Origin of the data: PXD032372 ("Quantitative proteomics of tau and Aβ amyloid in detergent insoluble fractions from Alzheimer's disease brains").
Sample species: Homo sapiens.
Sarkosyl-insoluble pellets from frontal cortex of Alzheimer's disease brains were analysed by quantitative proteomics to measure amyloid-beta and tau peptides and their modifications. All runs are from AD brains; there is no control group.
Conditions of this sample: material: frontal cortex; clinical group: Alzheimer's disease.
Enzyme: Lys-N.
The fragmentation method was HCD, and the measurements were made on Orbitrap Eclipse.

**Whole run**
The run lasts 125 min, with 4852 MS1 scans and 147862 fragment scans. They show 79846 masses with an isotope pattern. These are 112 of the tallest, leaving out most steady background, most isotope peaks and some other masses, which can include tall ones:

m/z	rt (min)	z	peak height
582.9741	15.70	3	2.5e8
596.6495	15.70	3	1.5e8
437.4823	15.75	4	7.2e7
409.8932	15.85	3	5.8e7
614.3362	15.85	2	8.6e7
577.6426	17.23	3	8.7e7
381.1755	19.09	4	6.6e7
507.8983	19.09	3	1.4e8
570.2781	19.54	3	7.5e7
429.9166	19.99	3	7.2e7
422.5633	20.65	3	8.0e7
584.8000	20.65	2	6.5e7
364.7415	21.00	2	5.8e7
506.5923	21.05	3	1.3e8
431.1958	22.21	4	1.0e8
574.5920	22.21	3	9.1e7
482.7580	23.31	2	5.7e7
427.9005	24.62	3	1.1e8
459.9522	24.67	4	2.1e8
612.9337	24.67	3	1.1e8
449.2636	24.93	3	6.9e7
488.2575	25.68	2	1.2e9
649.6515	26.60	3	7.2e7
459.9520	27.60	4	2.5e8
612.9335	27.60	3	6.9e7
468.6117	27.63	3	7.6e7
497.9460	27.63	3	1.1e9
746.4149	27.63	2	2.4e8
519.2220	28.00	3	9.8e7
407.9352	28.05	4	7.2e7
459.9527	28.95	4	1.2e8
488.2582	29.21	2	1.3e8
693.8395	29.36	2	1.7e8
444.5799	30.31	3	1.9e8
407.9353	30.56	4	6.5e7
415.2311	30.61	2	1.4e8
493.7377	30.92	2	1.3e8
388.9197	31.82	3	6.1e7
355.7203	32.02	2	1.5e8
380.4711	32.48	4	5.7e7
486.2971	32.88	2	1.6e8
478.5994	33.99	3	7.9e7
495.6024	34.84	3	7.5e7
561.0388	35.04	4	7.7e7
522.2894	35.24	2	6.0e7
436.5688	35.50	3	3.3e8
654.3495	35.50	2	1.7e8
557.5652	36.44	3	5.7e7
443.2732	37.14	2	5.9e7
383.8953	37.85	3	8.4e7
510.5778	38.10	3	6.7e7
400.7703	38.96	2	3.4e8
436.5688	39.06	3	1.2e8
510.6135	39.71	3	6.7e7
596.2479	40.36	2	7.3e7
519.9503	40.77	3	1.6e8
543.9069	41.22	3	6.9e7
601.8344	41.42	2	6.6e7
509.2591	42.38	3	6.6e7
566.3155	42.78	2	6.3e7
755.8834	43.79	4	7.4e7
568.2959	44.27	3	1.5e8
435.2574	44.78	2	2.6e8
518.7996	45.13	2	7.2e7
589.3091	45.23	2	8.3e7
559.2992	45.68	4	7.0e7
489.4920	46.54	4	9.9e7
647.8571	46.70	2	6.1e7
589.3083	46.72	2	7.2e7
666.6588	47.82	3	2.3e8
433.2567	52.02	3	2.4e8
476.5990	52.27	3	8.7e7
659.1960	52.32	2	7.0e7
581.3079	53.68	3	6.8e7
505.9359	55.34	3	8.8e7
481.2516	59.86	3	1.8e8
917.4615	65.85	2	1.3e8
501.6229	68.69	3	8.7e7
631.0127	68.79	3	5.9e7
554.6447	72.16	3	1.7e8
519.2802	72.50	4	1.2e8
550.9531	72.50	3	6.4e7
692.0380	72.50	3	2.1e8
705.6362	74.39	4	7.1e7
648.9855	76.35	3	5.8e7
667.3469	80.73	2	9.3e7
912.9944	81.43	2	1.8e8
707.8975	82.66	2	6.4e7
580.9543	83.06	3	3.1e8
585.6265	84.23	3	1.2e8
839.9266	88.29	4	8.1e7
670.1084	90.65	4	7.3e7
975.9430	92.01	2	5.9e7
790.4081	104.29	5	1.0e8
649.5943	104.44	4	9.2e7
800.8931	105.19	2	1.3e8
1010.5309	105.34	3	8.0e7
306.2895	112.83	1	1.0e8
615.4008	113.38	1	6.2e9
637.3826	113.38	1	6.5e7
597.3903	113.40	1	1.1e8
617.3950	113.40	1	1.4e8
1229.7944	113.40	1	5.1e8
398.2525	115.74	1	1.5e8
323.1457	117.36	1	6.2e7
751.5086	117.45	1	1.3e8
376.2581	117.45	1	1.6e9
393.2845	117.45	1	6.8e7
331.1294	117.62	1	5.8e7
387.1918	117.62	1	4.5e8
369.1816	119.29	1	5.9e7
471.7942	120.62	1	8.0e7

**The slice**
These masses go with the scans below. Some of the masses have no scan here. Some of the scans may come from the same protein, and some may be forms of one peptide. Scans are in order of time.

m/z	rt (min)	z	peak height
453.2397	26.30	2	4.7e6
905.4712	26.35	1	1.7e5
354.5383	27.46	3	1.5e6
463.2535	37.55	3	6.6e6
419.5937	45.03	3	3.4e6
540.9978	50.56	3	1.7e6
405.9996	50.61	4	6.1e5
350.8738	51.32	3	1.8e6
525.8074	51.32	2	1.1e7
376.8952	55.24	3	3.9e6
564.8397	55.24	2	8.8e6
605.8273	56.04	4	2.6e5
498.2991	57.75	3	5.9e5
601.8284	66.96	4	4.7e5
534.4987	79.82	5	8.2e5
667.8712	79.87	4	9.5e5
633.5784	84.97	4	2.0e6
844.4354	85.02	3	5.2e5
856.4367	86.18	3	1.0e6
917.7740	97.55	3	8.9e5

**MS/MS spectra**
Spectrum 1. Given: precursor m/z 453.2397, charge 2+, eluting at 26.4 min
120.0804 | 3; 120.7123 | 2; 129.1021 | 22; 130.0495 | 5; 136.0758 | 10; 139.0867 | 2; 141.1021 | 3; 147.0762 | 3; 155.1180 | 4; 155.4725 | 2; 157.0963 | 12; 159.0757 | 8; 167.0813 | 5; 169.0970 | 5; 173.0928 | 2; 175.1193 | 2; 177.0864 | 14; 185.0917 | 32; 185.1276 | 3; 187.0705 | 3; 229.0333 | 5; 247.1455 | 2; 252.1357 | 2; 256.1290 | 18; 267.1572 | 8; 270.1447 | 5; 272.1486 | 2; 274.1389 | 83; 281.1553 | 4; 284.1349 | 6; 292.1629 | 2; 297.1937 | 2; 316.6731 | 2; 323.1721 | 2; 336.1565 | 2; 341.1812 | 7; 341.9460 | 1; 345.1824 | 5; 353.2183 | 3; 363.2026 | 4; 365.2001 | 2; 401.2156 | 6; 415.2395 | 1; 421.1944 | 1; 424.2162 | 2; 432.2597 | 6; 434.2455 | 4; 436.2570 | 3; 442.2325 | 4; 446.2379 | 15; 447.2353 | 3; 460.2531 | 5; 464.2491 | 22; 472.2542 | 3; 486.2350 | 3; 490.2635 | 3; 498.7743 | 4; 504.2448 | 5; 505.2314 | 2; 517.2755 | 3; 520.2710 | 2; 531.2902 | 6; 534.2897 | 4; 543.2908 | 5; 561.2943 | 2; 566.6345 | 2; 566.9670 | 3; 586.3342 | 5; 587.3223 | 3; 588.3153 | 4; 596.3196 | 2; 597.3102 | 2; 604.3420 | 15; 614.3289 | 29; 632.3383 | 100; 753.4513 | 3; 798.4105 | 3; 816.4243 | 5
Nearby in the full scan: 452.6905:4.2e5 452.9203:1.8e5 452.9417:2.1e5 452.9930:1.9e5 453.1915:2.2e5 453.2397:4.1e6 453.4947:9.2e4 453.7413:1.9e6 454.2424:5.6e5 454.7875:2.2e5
Peptide matches: {"KYATPAPSA": 0.99}
Peak identities: 136.0758 = Imm-Y; 141.1021 = PA-CO internal; 157.0963 = PS-CO internal; 159.0757 = y2-H2O; 167.0813 = PS-H2O internal; 169.0970 = PA internal; 173.0928 = AT internal; 177.0864 = y2; 185.0917 = PS internal; 252.1357 = ATP-H2O internal; 256.1290 = y3-H2O; 270.1447 = ATP internal; 272.1486 = b5-H2O++; 274.1389 = y3; 281.1553 = b5++; 292.1629 = b2; 316.6731 = b6++; 336.1565 = YAT internal; 341.1812 = ATPA internal; 363.2026 = b3; 365.2001 = b7++; 424.2162 = y5-H2O; 436.2570 = a4; 442.2325 = y5; 446.2379 = b4-H2O; 464.2491 = b4; 543.2908 = b5-H2O; 604.3420 = a6; 614.3289 = b6-H2O; 632.3383 = b6; 798.4105 = b8-H2O; 816.4243 = b8

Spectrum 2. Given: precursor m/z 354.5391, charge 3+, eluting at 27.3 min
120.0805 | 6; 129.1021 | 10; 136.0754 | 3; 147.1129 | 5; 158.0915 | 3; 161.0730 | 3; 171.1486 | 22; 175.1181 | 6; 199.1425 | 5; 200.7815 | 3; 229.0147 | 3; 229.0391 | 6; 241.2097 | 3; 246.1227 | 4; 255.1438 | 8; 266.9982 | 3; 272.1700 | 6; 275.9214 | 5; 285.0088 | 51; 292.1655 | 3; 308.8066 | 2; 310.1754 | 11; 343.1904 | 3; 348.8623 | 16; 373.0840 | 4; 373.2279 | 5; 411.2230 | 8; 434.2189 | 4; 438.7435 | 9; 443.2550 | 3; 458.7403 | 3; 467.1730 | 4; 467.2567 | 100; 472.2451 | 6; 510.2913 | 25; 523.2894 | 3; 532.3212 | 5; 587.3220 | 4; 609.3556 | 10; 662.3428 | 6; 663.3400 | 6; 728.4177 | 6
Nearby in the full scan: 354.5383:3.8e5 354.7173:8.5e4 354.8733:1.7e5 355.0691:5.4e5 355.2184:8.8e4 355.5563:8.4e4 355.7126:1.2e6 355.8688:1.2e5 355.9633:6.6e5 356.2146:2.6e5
Peptide matches: {"KGMGRFIPR": 0.99}
Peak identities: 120.0805 = Imm-F; 158.0915 = y1-NH3; 175.1181 = y1; 255.1438 = y2-NH3; 272.1700 = y2; 348.8623 = prec-NH3+++; 373.2279 = y6++; 438.7435 = y7++; 458.7403 = y8-NH3++; 467.2567 = y8++; 532.3212 = y4; 728.4177 = y6-NH3

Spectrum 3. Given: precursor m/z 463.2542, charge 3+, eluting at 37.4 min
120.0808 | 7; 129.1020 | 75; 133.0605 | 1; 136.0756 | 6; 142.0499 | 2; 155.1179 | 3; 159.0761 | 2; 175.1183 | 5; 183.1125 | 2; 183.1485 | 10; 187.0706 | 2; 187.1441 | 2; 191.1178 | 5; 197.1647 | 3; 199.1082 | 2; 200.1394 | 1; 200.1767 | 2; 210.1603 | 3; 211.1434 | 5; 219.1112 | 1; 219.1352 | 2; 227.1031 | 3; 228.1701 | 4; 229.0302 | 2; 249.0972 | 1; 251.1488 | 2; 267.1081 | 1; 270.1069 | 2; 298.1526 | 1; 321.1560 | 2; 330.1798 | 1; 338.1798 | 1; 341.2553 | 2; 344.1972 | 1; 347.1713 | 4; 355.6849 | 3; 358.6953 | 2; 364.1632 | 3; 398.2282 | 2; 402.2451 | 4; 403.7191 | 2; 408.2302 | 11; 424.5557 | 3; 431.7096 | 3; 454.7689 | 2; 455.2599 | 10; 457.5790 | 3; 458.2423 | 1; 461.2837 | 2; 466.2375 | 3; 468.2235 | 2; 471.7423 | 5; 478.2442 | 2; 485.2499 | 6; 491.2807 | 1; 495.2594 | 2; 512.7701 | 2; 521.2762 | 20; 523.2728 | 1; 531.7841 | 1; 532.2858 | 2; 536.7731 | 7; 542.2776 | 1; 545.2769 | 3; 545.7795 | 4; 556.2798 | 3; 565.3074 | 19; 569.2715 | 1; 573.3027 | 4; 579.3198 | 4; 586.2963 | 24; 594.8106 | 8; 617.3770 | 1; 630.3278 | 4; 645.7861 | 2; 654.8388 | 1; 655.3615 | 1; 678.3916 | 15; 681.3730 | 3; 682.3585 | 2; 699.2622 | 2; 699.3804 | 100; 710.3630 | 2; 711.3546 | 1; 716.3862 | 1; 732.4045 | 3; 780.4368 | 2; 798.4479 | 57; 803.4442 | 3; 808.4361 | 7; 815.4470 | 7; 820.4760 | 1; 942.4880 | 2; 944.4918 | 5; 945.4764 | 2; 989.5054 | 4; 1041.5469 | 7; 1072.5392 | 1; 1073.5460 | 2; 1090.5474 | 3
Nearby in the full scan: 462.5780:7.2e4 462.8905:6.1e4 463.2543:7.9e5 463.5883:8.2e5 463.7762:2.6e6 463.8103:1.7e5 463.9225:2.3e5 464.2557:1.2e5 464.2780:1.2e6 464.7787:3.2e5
Peptide matches: {"KAFPEHLYQRV": 0.99}
Peak identities: 120.0808 = Imm-F; 136.0756 = Imm-Y; 183.1125 = b2-NH3; 200.1394 = b2; 330.1798 = b3-NH3; 347.1713 = b6-NH3++; 355.6849 = b6++; 364.1632 = PEH internal; 402.2451 = y3; 408.2302 = y6++; 457.5790 = prec-NH3+++; 521.2762 = y8++; 556.2798 = b5-NH3; 565.3074 = y4; 573.3027 = b5; 586.2963 = y9-NH3++; 594.8106 = y9++; 630.3278 = y10++; 678.3916 = y5; 710.3630 = b6; 815.4470 = y6; 944.4918 = y7; 1041.5469 = y8

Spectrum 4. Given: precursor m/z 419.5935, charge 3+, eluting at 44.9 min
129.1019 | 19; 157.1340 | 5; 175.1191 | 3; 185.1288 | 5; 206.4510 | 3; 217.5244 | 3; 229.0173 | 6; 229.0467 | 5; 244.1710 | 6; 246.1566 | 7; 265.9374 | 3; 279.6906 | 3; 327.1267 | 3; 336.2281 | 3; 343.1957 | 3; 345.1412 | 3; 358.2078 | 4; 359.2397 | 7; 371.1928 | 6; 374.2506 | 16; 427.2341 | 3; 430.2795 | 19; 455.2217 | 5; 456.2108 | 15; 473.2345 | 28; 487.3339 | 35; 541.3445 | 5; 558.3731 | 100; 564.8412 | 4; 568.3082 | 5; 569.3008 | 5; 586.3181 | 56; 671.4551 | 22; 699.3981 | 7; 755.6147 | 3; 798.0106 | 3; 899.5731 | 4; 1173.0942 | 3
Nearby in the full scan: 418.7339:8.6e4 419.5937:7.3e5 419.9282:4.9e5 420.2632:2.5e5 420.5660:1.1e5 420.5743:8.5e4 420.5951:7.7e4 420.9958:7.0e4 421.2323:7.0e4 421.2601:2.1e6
Peptide matches: {"KSAADIIALARK": 0.99}
Peak identities: 129.1019 = y1-H2O; 157.1340 = IA-CO internal; 185.1288 = IA internal; 244.1710 = y4++; 279.6906 = y5++; 336.2281 = y6++; 345.1412 = SAAD internal; 358.2078 = b4; 371.1928 = AADI internal; 374.2506 = y3; 455.2217 = b5-H2O; 456.2108 = b5-NH3; 473.2345 = b5; 487.3339 = y4; 541.3445 = y5-NH3; 558.3731 = y5; 564.8412 = y11++; 568.3082 = b6-H2O; 586.3181 = b6; 671.4551 = y6; 699.3981 = b7; 899.5731 = y8

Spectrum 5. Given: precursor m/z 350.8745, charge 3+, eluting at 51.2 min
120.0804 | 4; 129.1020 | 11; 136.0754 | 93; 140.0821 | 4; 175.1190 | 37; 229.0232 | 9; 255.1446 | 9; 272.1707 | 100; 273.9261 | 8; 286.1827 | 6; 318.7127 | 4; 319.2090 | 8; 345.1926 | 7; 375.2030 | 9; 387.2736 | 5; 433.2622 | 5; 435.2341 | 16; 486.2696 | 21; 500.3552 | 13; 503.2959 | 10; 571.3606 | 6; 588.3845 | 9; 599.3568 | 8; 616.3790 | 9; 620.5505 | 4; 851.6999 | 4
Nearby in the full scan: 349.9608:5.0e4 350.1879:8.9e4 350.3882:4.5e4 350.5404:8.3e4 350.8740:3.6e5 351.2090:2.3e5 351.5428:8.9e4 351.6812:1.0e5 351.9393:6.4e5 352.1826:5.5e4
Peptide matches: {"KIFNLYPR": 0.99}
Peak identities: 120.0804 = Imm-F; 136.0754 = Imm-Y; 175.1190 = y1; 255.1446 = y2-NH3; 272.1707 = y2; 375.2030 = IFN internal; 435.2341 = y3; 486.2696 = b4-NH3; 503.2959 = b4; 588.3845 = a5; 599.3568 = b5-NH3; 616.3790 = b5

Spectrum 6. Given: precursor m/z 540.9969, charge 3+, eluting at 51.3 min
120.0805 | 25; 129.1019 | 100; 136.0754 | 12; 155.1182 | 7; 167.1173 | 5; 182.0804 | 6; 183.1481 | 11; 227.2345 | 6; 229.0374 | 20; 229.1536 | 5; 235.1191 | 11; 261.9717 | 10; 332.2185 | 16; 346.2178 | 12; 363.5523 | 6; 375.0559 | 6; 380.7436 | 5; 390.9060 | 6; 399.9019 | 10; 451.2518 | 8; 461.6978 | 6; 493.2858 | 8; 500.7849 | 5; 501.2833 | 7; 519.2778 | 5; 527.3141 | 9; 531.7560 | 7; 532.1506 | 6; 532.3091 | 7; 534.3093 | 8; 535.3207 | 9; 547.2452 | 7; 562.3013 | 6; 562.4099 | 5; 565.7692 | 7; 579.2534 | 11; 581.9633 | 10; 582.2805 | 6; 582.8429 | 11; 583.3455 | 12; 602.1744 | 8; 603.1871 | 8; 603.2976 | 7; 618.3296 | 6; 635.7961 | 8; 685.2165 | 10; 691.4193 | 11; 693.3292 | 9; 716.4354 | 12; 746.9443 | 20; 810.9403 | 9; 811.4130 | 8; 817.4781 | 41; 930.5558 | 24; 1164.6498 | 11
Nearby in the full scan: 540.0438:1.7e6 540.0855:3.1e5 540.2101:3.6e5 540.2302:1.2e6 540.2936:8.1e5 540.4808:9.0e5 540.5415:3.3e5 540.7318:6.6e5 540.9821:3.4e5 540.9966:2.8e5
Peptide matches: {"KKSIPHITSDRLLI": 0.99}
Peak identities: 129.1019 = b2++; 346.2178 = b6++; 534.3093 = y9++; 535.3207 = prec-NH3+++; 582.8429 = y10++; 583.3455 = y10++ iso1; 691.4193 = b6; 716.4354 = y6; 746.9443 = y13++; 817.4781 = y7; 930.5558 = y8

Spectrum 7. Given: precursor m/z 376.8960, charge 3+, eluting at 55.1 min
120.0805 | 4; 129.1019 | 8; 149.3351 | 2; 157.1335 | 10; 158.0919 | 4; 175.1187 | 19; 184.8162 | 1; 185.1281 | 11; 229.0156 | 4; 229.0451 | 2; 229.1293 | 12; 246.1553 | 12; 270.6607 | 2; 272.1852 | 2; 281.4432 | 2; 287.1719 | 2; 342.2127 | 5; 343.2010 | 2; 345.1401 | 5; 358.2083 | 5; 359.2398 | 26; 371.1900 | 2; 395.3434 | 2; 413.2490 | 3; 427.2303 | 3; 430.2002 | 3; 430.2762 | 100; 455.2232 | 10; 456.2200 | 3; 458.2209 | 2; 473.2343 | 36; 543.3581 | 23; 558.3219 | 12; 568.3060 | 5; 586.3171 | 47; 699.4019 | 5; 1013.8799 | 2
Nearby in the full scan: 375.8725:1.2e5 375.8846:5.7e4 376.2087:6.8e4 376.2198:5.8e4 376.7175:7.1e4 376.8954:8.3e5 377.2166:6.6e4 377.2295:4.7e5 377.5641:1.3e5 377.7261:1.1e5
Relative to scan 4, this peptide measures about 128.09 Da lighter. Recurring here: scan 4's b4, b5, b6 and b7. Moved by the same mass, divided by the ion's charge: that scan's y3 to 246.1553 (y2 here), y4 to 359.2398 (y3 here), y5 to 430.2762 (y4 here), y6 to 543.3581 (y5 here), y6++ to 272.1852 (y5++ here).
Peptide matches: {"KSAADIIALAR": 0.99}
Peak identities: 157.1335 = IA-CO internal; 158.0919 = y1-NH3; 175.1187 = y1; 185.1281 = IA internal; 229.1293 = y2-NH3; 246.1553 = y2; 272.1852 = y5++; 287.1719 = b3; 342.2127 = y3-NH3; 345.1401 = SAAD internal; 358.2083 = b4; 359.2398 = y3; 371.1900 = AADI internal; 413.2490 = y4-NH3; 430.2762 = y4; 455.2232 = b5-H2O; 473.2343 = b5; 543.3581 = y5; 558.3219 = a6; 568.3060 = b6-H2O; 586.3171 = b6; 699.4019 = b7

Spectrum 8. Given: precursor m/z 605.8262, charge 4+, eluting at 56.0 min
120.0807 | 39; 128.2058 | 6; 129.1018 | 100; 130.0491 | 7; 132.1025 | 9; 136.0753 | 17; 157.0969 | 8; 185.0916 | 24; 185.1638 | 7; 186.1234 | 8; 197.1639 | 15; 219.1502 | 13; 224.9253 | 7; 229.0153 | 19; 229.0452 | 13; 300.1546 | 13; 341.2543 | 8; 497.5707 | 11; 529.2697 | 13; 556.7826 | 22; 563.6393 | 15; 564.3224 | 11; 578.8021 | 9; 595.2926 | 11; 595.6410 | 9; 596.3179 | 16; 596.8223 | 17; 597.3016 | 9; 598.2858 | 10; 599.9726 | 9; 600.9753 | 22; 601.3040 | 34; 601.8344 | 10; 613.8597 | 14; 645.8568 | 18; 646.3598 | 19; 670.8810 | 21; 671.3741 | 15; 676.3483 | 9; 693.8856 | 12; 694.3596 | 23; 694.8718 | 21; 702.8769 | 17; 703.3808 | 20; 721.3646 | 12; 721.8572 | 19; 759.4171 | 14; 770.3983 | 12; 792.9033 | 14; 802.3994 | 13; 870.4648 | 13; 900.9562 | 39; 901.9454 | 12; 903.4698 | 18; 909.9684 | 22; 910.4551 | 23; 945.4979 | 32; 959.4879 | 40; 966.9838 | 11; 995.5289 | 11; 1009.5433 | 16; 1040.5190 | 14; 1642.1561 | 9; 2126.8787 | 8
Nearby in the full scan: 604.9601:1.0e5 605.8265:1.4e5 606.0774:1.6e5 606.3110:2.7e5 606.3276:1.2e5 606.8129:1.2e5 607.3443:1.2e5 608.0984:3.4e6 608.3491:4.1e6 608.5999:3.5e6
Peptide matches: {"KIVFEDGNINVNKGM[Oxidation]GRFIPR": 0.90}
Peak identities: 120.0807 = Imm-F; 341.2543 = b3; 556.7826 = b10-H2O++; 563.6393 = y15+++; 564.3224 = y10-CH4SO++; 596.3179 = y10++; 596.8223 = y10++ iso1; 613.8597 = y11-CH4SO++; 645.8568 = y11++; 646.3598 = y11++ iso1; 670.8810 = y12-CH4SO++; 694.3596 = y12-NH3++; 702.8769 = y12++; 703.3808 = y12++ iso1; 759.4171 = y13++; 966.9838 = y17++; 1040.5190 = y18++

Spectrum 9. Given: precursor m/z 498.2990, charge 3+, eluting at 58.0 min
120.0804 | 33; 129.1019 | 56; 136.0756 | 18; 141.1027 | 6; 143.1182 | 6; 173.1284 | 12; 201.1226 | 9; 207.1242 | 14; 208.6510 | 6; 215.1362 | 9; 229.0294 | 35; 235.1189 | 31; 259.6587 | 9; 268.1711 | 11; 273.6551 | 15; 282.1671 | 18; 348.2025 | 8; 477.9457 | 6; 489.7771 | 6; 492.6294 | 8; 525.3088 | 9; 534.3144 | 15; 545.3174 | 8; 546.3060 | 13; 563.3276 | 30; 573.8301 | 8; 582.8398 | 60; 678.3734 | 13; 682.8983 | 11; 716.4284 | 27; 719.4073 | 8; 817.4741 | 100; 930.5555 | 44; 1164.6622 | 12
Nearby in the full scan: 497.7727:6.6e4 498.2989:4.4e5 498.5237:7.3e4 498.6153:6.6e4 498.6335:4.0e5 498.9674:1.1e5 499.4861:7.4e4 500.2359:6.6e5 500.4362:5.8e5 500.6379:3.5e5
Against scan 6, the neutral mass is about 128.09 Da lighter. Recurring here: scan 6's y6, y7, y8, y9++ and y10++. Moved by the same mass, divided by the ion's charge: that scan's b6 to 563.3276 (b5 here), b6++ to 282.1671 (b5++ here), y13++ to 682.8983 (y12++ here).
Peptide matches: {"KSIPHITSDRLLI": 0.99}
Peak identities: 173.1284 = SI-CO internal; 201.1226 = SI internal; 207.1242 = PH-CO internal; 215.1362 = IT internal; 235.1189 = PH internal; 273.6551 = b5-NH3++; 282.1671 = b5++; 348.2025 = IPH internal; 492.6294 = prec-NH3+++; 525.3088 = y9-H2O++; 534.3144 = y9++; 545.3174 = b5-H2O; 546.3060 = b5-NH3; 563.3276 = b5; 573.8301 = y10-H2O++; 582.8398 = y10++; 682.8983 = y12++; 716.4284 = y6; 817.4741 = y7; 930.5555 = y8; 1164.6622 = y10

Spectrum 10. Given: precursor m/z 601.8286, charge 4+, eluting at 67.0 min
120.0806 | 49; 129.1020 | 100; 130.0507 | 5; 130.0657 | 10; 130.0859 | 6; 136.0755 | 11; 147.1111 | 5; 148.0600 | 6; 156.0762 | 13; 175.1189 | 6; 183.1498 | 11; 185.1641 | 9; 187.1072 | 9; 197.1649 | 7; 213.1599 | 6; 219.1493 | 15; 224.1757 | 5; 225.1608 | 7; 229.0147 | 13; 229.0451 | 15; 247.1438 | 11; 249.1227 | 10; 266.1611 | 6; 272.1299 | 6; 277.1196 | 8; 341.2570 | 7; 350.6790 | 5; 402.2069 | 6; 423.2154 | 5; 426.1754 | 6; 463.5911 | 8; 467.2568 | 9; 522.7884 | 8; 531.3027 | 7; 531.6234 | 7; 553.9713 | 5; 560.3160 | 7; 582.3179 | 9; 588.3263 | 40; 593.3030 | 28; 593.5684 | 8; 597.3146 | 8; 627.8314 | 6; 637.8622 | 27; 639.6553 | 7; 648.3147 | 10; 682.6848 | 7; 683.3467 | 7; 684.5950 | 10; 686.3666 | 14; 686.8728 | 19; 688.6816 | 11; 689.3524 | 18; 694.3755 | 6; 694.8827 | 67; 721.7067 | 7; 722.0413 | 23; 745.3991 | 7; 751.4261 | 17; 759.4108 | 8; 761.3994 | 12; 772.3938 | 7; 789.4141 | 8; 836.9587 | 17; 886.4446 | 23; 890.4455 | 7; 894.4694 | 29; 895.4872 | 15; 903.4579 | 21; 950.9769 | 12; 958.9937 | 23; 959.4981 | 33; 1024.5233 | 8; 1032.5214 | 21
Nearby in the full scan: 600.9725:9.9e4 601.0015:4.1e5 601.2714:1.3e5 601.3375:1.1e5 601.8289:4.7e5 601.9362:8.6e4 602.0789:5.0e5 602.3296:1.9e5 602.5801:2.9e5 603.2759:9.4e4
Compared with scan 8, the neutral mass is about 15.99 Da lighter. The peaks in common include that scan's b3. Moved by the same mass, divided by the ion's charge: that scan's y10++ to 588.3263, y11++ to 637.8622, y12++ to 694.8827, y13++ to 751.4261, y17++ to 958.9937.
Peptide matches: {"KIVFEDGNINVNKGMGRFIPR": 0.99}
Peak identities: 120.0806 = Imm-F; 175.1189 = y1; 185.1641 = IV-CO internal; 213.1599 = IV internal; 219.1493 = VF-CO internal; 224.1757 = b2-H2O; 225.1608 = b2-NH3; 247.1438 = VF internal; 249.1227 = FE-CO internal; 277.1196 = FE internal; 341.2570 = b3; 463.5911 = y12+++; 467.2568 = y8++; 522.7884 = y9-NH3++; 531.3027 = y9++; 588.3263 = y10++; 637.8622 = y11++; 639.6553 = y17+++; 686.3666 = y12-NH3++; 686.8728 = y12-NH3++ iso1; 688.6816 = y18+++; 694.8827 = y12++; 721.7067 = y19+++; 751.4261 = y13++; 759.4108 = y20+++; 772.3938 = b7-NH3; 789.4141 = b7; 836.9587 = y15++; 894.4694 = y16++; 903.4579 = b8; 958.9937 = y17++; 959.4981 = y17++ iso1; 1032.5214 = y18++

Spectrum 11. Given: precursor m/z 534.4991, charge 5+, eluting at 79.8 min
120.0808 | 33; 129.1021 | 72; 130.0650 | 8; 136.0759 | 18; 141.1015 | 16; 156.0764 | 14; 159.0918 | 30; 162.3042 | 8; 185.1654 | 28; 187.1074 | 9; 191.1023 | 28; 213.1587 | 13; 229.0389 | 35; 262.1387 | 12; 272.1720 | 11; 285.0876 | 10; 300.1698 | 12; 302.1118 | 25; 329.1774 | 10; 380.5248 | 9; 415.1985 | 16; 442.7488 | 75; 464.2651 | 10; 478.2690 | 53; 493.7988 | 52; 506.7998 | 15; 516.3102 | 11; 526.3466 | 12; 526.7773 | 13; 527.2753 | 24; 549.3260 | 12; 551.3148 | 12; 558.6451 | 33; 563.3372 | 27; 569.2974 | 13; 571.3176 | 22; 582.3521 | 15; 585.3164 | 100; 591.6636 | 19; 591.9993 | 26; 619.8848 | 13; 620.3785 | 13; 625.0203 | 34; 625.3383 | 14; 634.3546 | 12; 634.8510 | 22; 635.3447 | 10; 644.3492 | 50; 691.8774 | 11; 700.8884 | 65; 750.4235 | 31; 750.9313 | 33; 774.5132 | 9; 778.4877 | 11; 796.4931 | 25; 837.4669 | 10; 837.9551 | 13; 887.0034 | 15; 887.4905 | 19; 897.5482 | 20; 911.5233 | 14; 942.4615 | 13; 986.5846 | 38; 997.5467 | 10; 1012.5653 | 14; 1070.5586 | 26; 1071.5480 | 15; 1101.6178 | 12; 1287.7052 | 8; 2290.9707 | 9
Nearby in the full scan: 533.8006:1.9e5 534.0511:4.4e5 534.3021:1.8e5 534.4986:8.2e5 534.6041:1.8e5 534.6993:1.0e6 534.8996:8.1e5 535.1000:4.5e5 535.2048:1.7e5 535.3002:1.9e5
Peptide matches: {"KGRIAVGSDADVVIWDPDKLKTITA": 0.90}
Peak identities: 159.0918 = Imm-W; 185.1654 = VI-CO internal; 191.1023 = y2; 213.1587 = VI internal; 300.1698 = IW internal; 302.1118 = WD internal; 415.1985 = IWD internal; 442.7488 = b9++; 478.2690 = b10++; 493.7988 = y9++; 516.3102 = y5-NH3; 526.3466 = b5; 526.7773 = b11-H2O++; 527.2753 = b11-NH3++; 551.3148 = y10++; 585.3164 = b12++; 634.8510 = b13++; 635.3447 = y11-H2O++; 644.3492 = y11++; 691.8774 = y12-H2O++; 700.8884 = y12++; 750.4235 = y13++; 750.9313 = y13++ iso1; 774.5132 = y7; 986.5846 = y9; 1070.5586 = b11; 1101.6178 = y10; 1287.7052 = y11

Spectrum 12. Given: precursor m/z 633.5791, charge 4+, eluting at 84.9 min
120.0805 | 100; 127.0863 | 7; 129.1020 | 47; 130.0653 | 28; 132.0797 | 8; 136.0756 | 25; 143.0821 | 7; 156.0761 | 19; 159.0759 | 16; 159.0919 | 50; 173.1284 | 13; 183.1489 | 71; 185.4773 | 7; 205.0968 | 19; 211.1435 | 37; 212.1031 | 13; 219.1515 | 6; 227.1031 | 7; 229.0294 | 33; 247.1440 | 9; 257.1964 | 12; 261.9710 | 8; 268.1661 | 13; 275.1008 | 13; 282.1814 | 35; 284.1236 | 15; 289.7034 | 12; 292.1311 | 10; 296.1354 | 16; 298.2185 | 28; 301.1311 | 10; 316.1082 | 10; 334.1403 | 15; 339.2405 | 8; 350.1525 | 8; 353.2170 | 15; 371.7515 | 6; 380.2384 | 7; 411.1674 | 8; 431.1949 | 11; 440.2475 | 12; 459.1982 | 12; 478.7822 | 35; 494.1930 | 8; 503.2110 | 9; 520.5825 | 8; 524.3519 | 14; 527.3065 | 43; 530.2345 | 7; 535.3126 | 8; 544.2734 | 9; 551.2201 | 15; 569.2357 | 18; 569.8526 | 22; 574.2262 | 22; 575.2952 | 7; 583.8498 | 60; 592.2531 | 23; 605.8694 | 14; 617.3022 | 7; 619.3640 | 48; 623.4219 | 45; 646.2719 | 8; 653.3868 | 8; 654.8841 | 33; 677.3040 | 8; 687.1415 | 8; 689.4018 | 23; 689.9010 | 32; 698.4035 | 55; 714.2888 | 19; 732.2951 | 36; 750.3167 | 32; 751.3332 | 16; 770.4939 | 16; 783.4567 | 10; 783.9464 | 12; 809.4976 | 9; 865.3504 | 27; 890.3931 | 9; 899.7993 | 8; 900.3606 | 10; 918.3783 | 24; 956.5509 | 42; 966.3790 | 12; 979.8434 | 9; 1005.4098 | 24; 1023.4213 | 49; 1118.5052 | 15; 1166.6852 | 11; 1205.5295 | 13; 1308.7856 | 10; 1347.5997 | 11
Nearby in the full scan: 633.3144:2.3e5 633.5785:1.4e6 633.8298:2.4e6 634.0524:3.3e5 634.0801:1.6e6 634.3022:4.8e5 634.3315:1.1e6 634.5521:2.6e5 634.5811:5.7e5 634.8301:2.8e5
Peptide matches: {"KKGPLVFGEPIAASLGTDGTHYWS": 0.99}
Peak identities: 120.0805 = Imm-F; 129.1020 = b2++; 136.0756 = Imm-Y; 143.0821 = AA internal; 159.0759 = AS internal; 159.0919 = Imm-W; 183.1489 = PL-CO internal; 205.0968 = FG internal; 211.1435 = PL internal; 227.1031 = EP internal; 247.1440 = VF internal; 257.1964 = b2; 268.1661 = GPL internal; 282.1814 = PIA internal; 284.1236 = GEP internal; 292.1311 = y2; 296.1354 = GTH internal; 301.1311 = HY internal; 334.1403 = FGE internal; 353.2170 = PIAA internal; 431.1949 = FGEP internal; 440.2475 = PIAAS internal; 459.1982 = GTHY internal; 478.7822 = b9++; 503.2110 = y9-H2O++; 524.3519 = b5; 527.3065 = b10++; 583.8498 = b11++; 592.2531 = y4; 619.3640 = b12++; 623.4219 = b6; 654.8841 = b13++; 689.4018 = b14-H2O++; 689.9010 = b14-NH3++; 698.4035 = b14++; 750.3167 = y6; 770.4939 = b7; 783.4567 = b16++; 809.4976 = b8-H2O; 865.3504 = y7; 956.5509 = b9; 966.3790 = y8; 1005.4098 = y9-H2O; 1023.4213 = y9; 1118.5052 = y10-H2O; 1166.6852 = b11; 1205.5295 = y11-H2O; 1308.7856 = b13; 1347.5997 = y13-H2O

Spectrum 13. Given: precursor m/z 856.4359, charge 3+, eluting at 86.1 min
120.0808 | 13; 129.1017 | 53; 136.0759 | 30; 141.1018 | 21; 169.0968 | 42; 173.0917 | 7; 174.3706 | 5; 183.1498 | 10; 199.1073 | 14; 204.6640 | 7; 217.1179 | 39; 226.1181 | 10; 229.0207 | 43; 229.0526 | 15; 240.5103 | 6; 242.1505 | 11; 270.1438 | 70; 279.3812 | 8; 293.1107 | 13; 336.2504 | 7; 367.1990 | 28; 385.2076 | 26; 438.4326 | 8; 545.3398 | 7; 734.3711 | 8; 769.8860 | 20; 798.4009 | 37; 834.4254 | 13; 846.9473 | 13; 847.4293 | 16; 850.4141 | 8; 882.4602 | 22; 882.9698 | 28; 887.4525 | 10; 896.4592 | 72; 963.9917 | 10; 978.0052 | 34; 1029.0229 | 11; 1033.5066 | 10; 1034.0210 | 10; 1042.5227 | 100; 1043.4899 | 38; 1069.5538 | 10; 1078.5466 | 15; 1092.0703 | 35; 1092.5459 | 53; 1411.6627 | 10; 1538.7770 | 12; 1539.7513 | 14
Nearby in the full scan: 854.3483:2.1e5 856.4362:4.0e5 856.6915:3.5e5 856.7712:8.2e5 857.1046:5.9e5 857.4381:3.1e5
Peptide matches: {"KVFGLQGVSRGMYDGPVYEVPATP": 0.90}
Peak identities: 120.0808 = Imm-F; 136.0759 = Imm-Y; 141.1018 = PA-CO internal; 169.0968 = PA internal; 173.0917 = AT internal; 199.1073 = y2-H2O; 217.1179 = y2; 242.1505 = LQ internal; 270.1438 = y3-H2O; 293.1107 = YE internal; 367.1990 = y4-H2O; 385.2076 = y4; 545.3398 = b5; 769.8860 = b14++; 798.4009 = b15++; 887.4525 = b17-H2O++; 896.4592 = b17++; 978.0052 = b18++; 1033.5066 = b19-H2O++; 1034.0210 = b19-NH3++; 1042.5227 = b19++; 1092.0703 = b20++; 1538.7770 = b14

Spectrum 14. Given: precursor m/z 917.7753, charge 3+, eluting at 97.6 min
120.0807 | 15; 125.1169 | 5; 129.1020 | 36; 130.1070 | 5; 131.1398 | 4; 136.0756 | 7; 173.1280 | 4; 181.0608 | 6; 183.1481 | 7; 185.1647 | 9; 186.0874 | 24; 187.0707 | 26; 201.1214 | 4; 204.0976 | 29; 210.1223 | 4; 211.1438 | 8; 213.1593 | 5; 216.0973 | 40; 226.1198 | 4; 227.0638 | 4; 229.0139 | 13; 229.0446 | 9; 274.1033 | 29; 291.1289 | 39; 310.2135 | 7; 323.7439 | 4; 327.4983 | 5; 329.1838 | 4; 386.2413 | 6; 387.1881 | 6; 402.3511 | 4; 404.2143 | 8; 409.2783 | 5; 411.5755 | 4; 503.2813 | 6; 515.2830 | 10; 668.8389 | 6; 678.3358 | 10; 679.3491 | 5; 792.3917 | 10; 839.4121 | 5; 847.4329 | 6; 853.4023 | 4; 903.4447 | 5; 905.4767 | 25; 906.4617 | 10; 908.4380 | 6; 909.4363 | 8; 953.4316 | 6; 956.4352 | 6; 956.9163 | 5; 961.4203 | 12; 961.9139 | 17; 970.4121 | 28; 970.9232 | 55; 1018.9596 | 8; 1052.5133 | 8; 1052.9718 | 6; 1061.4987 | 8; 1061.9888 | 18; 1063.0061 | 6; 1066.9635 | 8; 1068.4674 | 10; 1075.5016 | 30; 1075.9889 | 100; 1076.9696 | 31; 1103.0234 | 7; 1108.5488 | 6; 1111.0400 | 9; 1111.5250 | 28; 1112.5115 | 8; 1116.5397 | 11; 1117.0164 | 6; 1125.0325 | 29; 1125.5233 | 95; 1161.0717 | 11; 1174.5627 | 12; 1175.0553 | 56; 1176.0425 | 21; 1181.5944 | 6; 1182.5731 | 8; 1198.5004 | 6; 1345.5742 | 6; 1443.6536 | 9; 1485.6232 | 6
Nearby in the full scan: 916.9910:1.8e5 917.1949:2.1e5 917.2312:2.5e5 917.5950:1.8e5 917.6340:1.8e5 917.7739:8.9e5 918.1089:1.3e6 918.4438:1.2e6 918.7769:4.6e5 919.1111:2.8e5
Peptide matches: {"KSAVEYNIFEGMEC[Carbamidomethyl]HGSPLVVISQG": 0.99}
Peak identities: 120.0807 = Imm-F; 136.0756 = Imm-Y; 186.0874 = y2-H2O; 187.0707 = y2-NH3; 204.0976 = y2; 274.1033 = y3-NH3; 291.1289 = y3; 310.2135 = PLV internal; 329.1838 = ISQ internal; 386.2413 = b4; 387.1881 = y4-NH3; 404.2143 = y4; 503.2813 = y5; 515.2830 = b5; 678.3358 = b6; 792.3917 = b7; 905.4767 = b8; 961.4203 = b17-H2O++; 961.9139 = b17-NH3++; 970.4121 = b17++; 1018.9596 = b18++; 1066.9635 = b19-NH3++; 1075.5016 = b19++; 1125.0325 = b20++; 1174.5627 = b21++; 1181.5944 = b10

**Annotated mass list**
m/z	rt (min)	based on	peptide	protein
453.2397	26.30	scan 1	KYATPAPSA	CRMP1
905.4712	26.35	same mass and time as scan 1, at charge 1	KYATPAPSA	CRMP1
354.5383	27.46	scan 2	KGMGRFIPR	CRMP1
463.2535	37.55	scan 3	KAFPEHLYQRV	CRMP1
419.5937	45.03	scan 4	KSAADIIALARK	CRMP1
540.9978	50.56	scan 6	KKSIPHITSDRLLI	CRMP1
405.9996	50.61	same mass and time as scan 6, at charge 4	KKSIPHITSDRLLI	CRMP1
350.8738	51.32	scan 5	KIFNLYPR	CRMP1 (or a close relative)
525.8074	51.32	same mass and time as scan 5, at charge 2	KIFNLYPR	CRMP1 (or a close relative)
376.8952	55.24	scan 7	KSAADIIALAR	CRMP1
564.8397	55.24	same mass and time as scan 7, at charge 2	KSAADIIALAR	CRMP1
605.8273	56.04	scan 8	KIVFEDGNINVNKGM[Oxidation]GRFIPR	CRMP1
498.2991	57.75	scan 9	KSIPHITSDRLLI	CRMP1
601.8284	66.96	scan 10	KIVFEDGNINVNKGMGRFIPR	CRMP1
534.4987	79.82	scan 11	KGRIAVGSDADVVIWDPDKLKTITA	CRMP1
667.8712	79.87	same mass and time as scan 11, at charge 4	KGRIAVGSDADVVIWDPDKLKTITA	CRMP1
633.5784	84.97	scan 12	KKGPLVFGEPIAASLGTDGTHYWS	CRMP1
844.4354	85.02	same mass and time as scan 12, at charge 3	KKGPLVFGEPIAASLGTDGTHYWS	CRMP1
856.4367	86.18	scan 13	KVFGLQGVSRGMYDGPVYEVPATP	CRMP1
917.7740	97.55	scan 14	KSAVEYNIFEGMEC[Carbamidomethyl]HGSPLVVISQG	CRMP1

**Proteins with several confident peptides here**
- Scans 1, 2, 3, 4, 5, 6, 7, 8, 9, 10, 11, 12, 13 and 14: 13 peptides of Dihydropyrimidinase-related protein 1 (CRMP1, Q14194). These scans cover residues 6-19, 258-292, 390-422, 426-482 and 487-519 of its 572 residues. 1 of the peptides could also come from a close relative.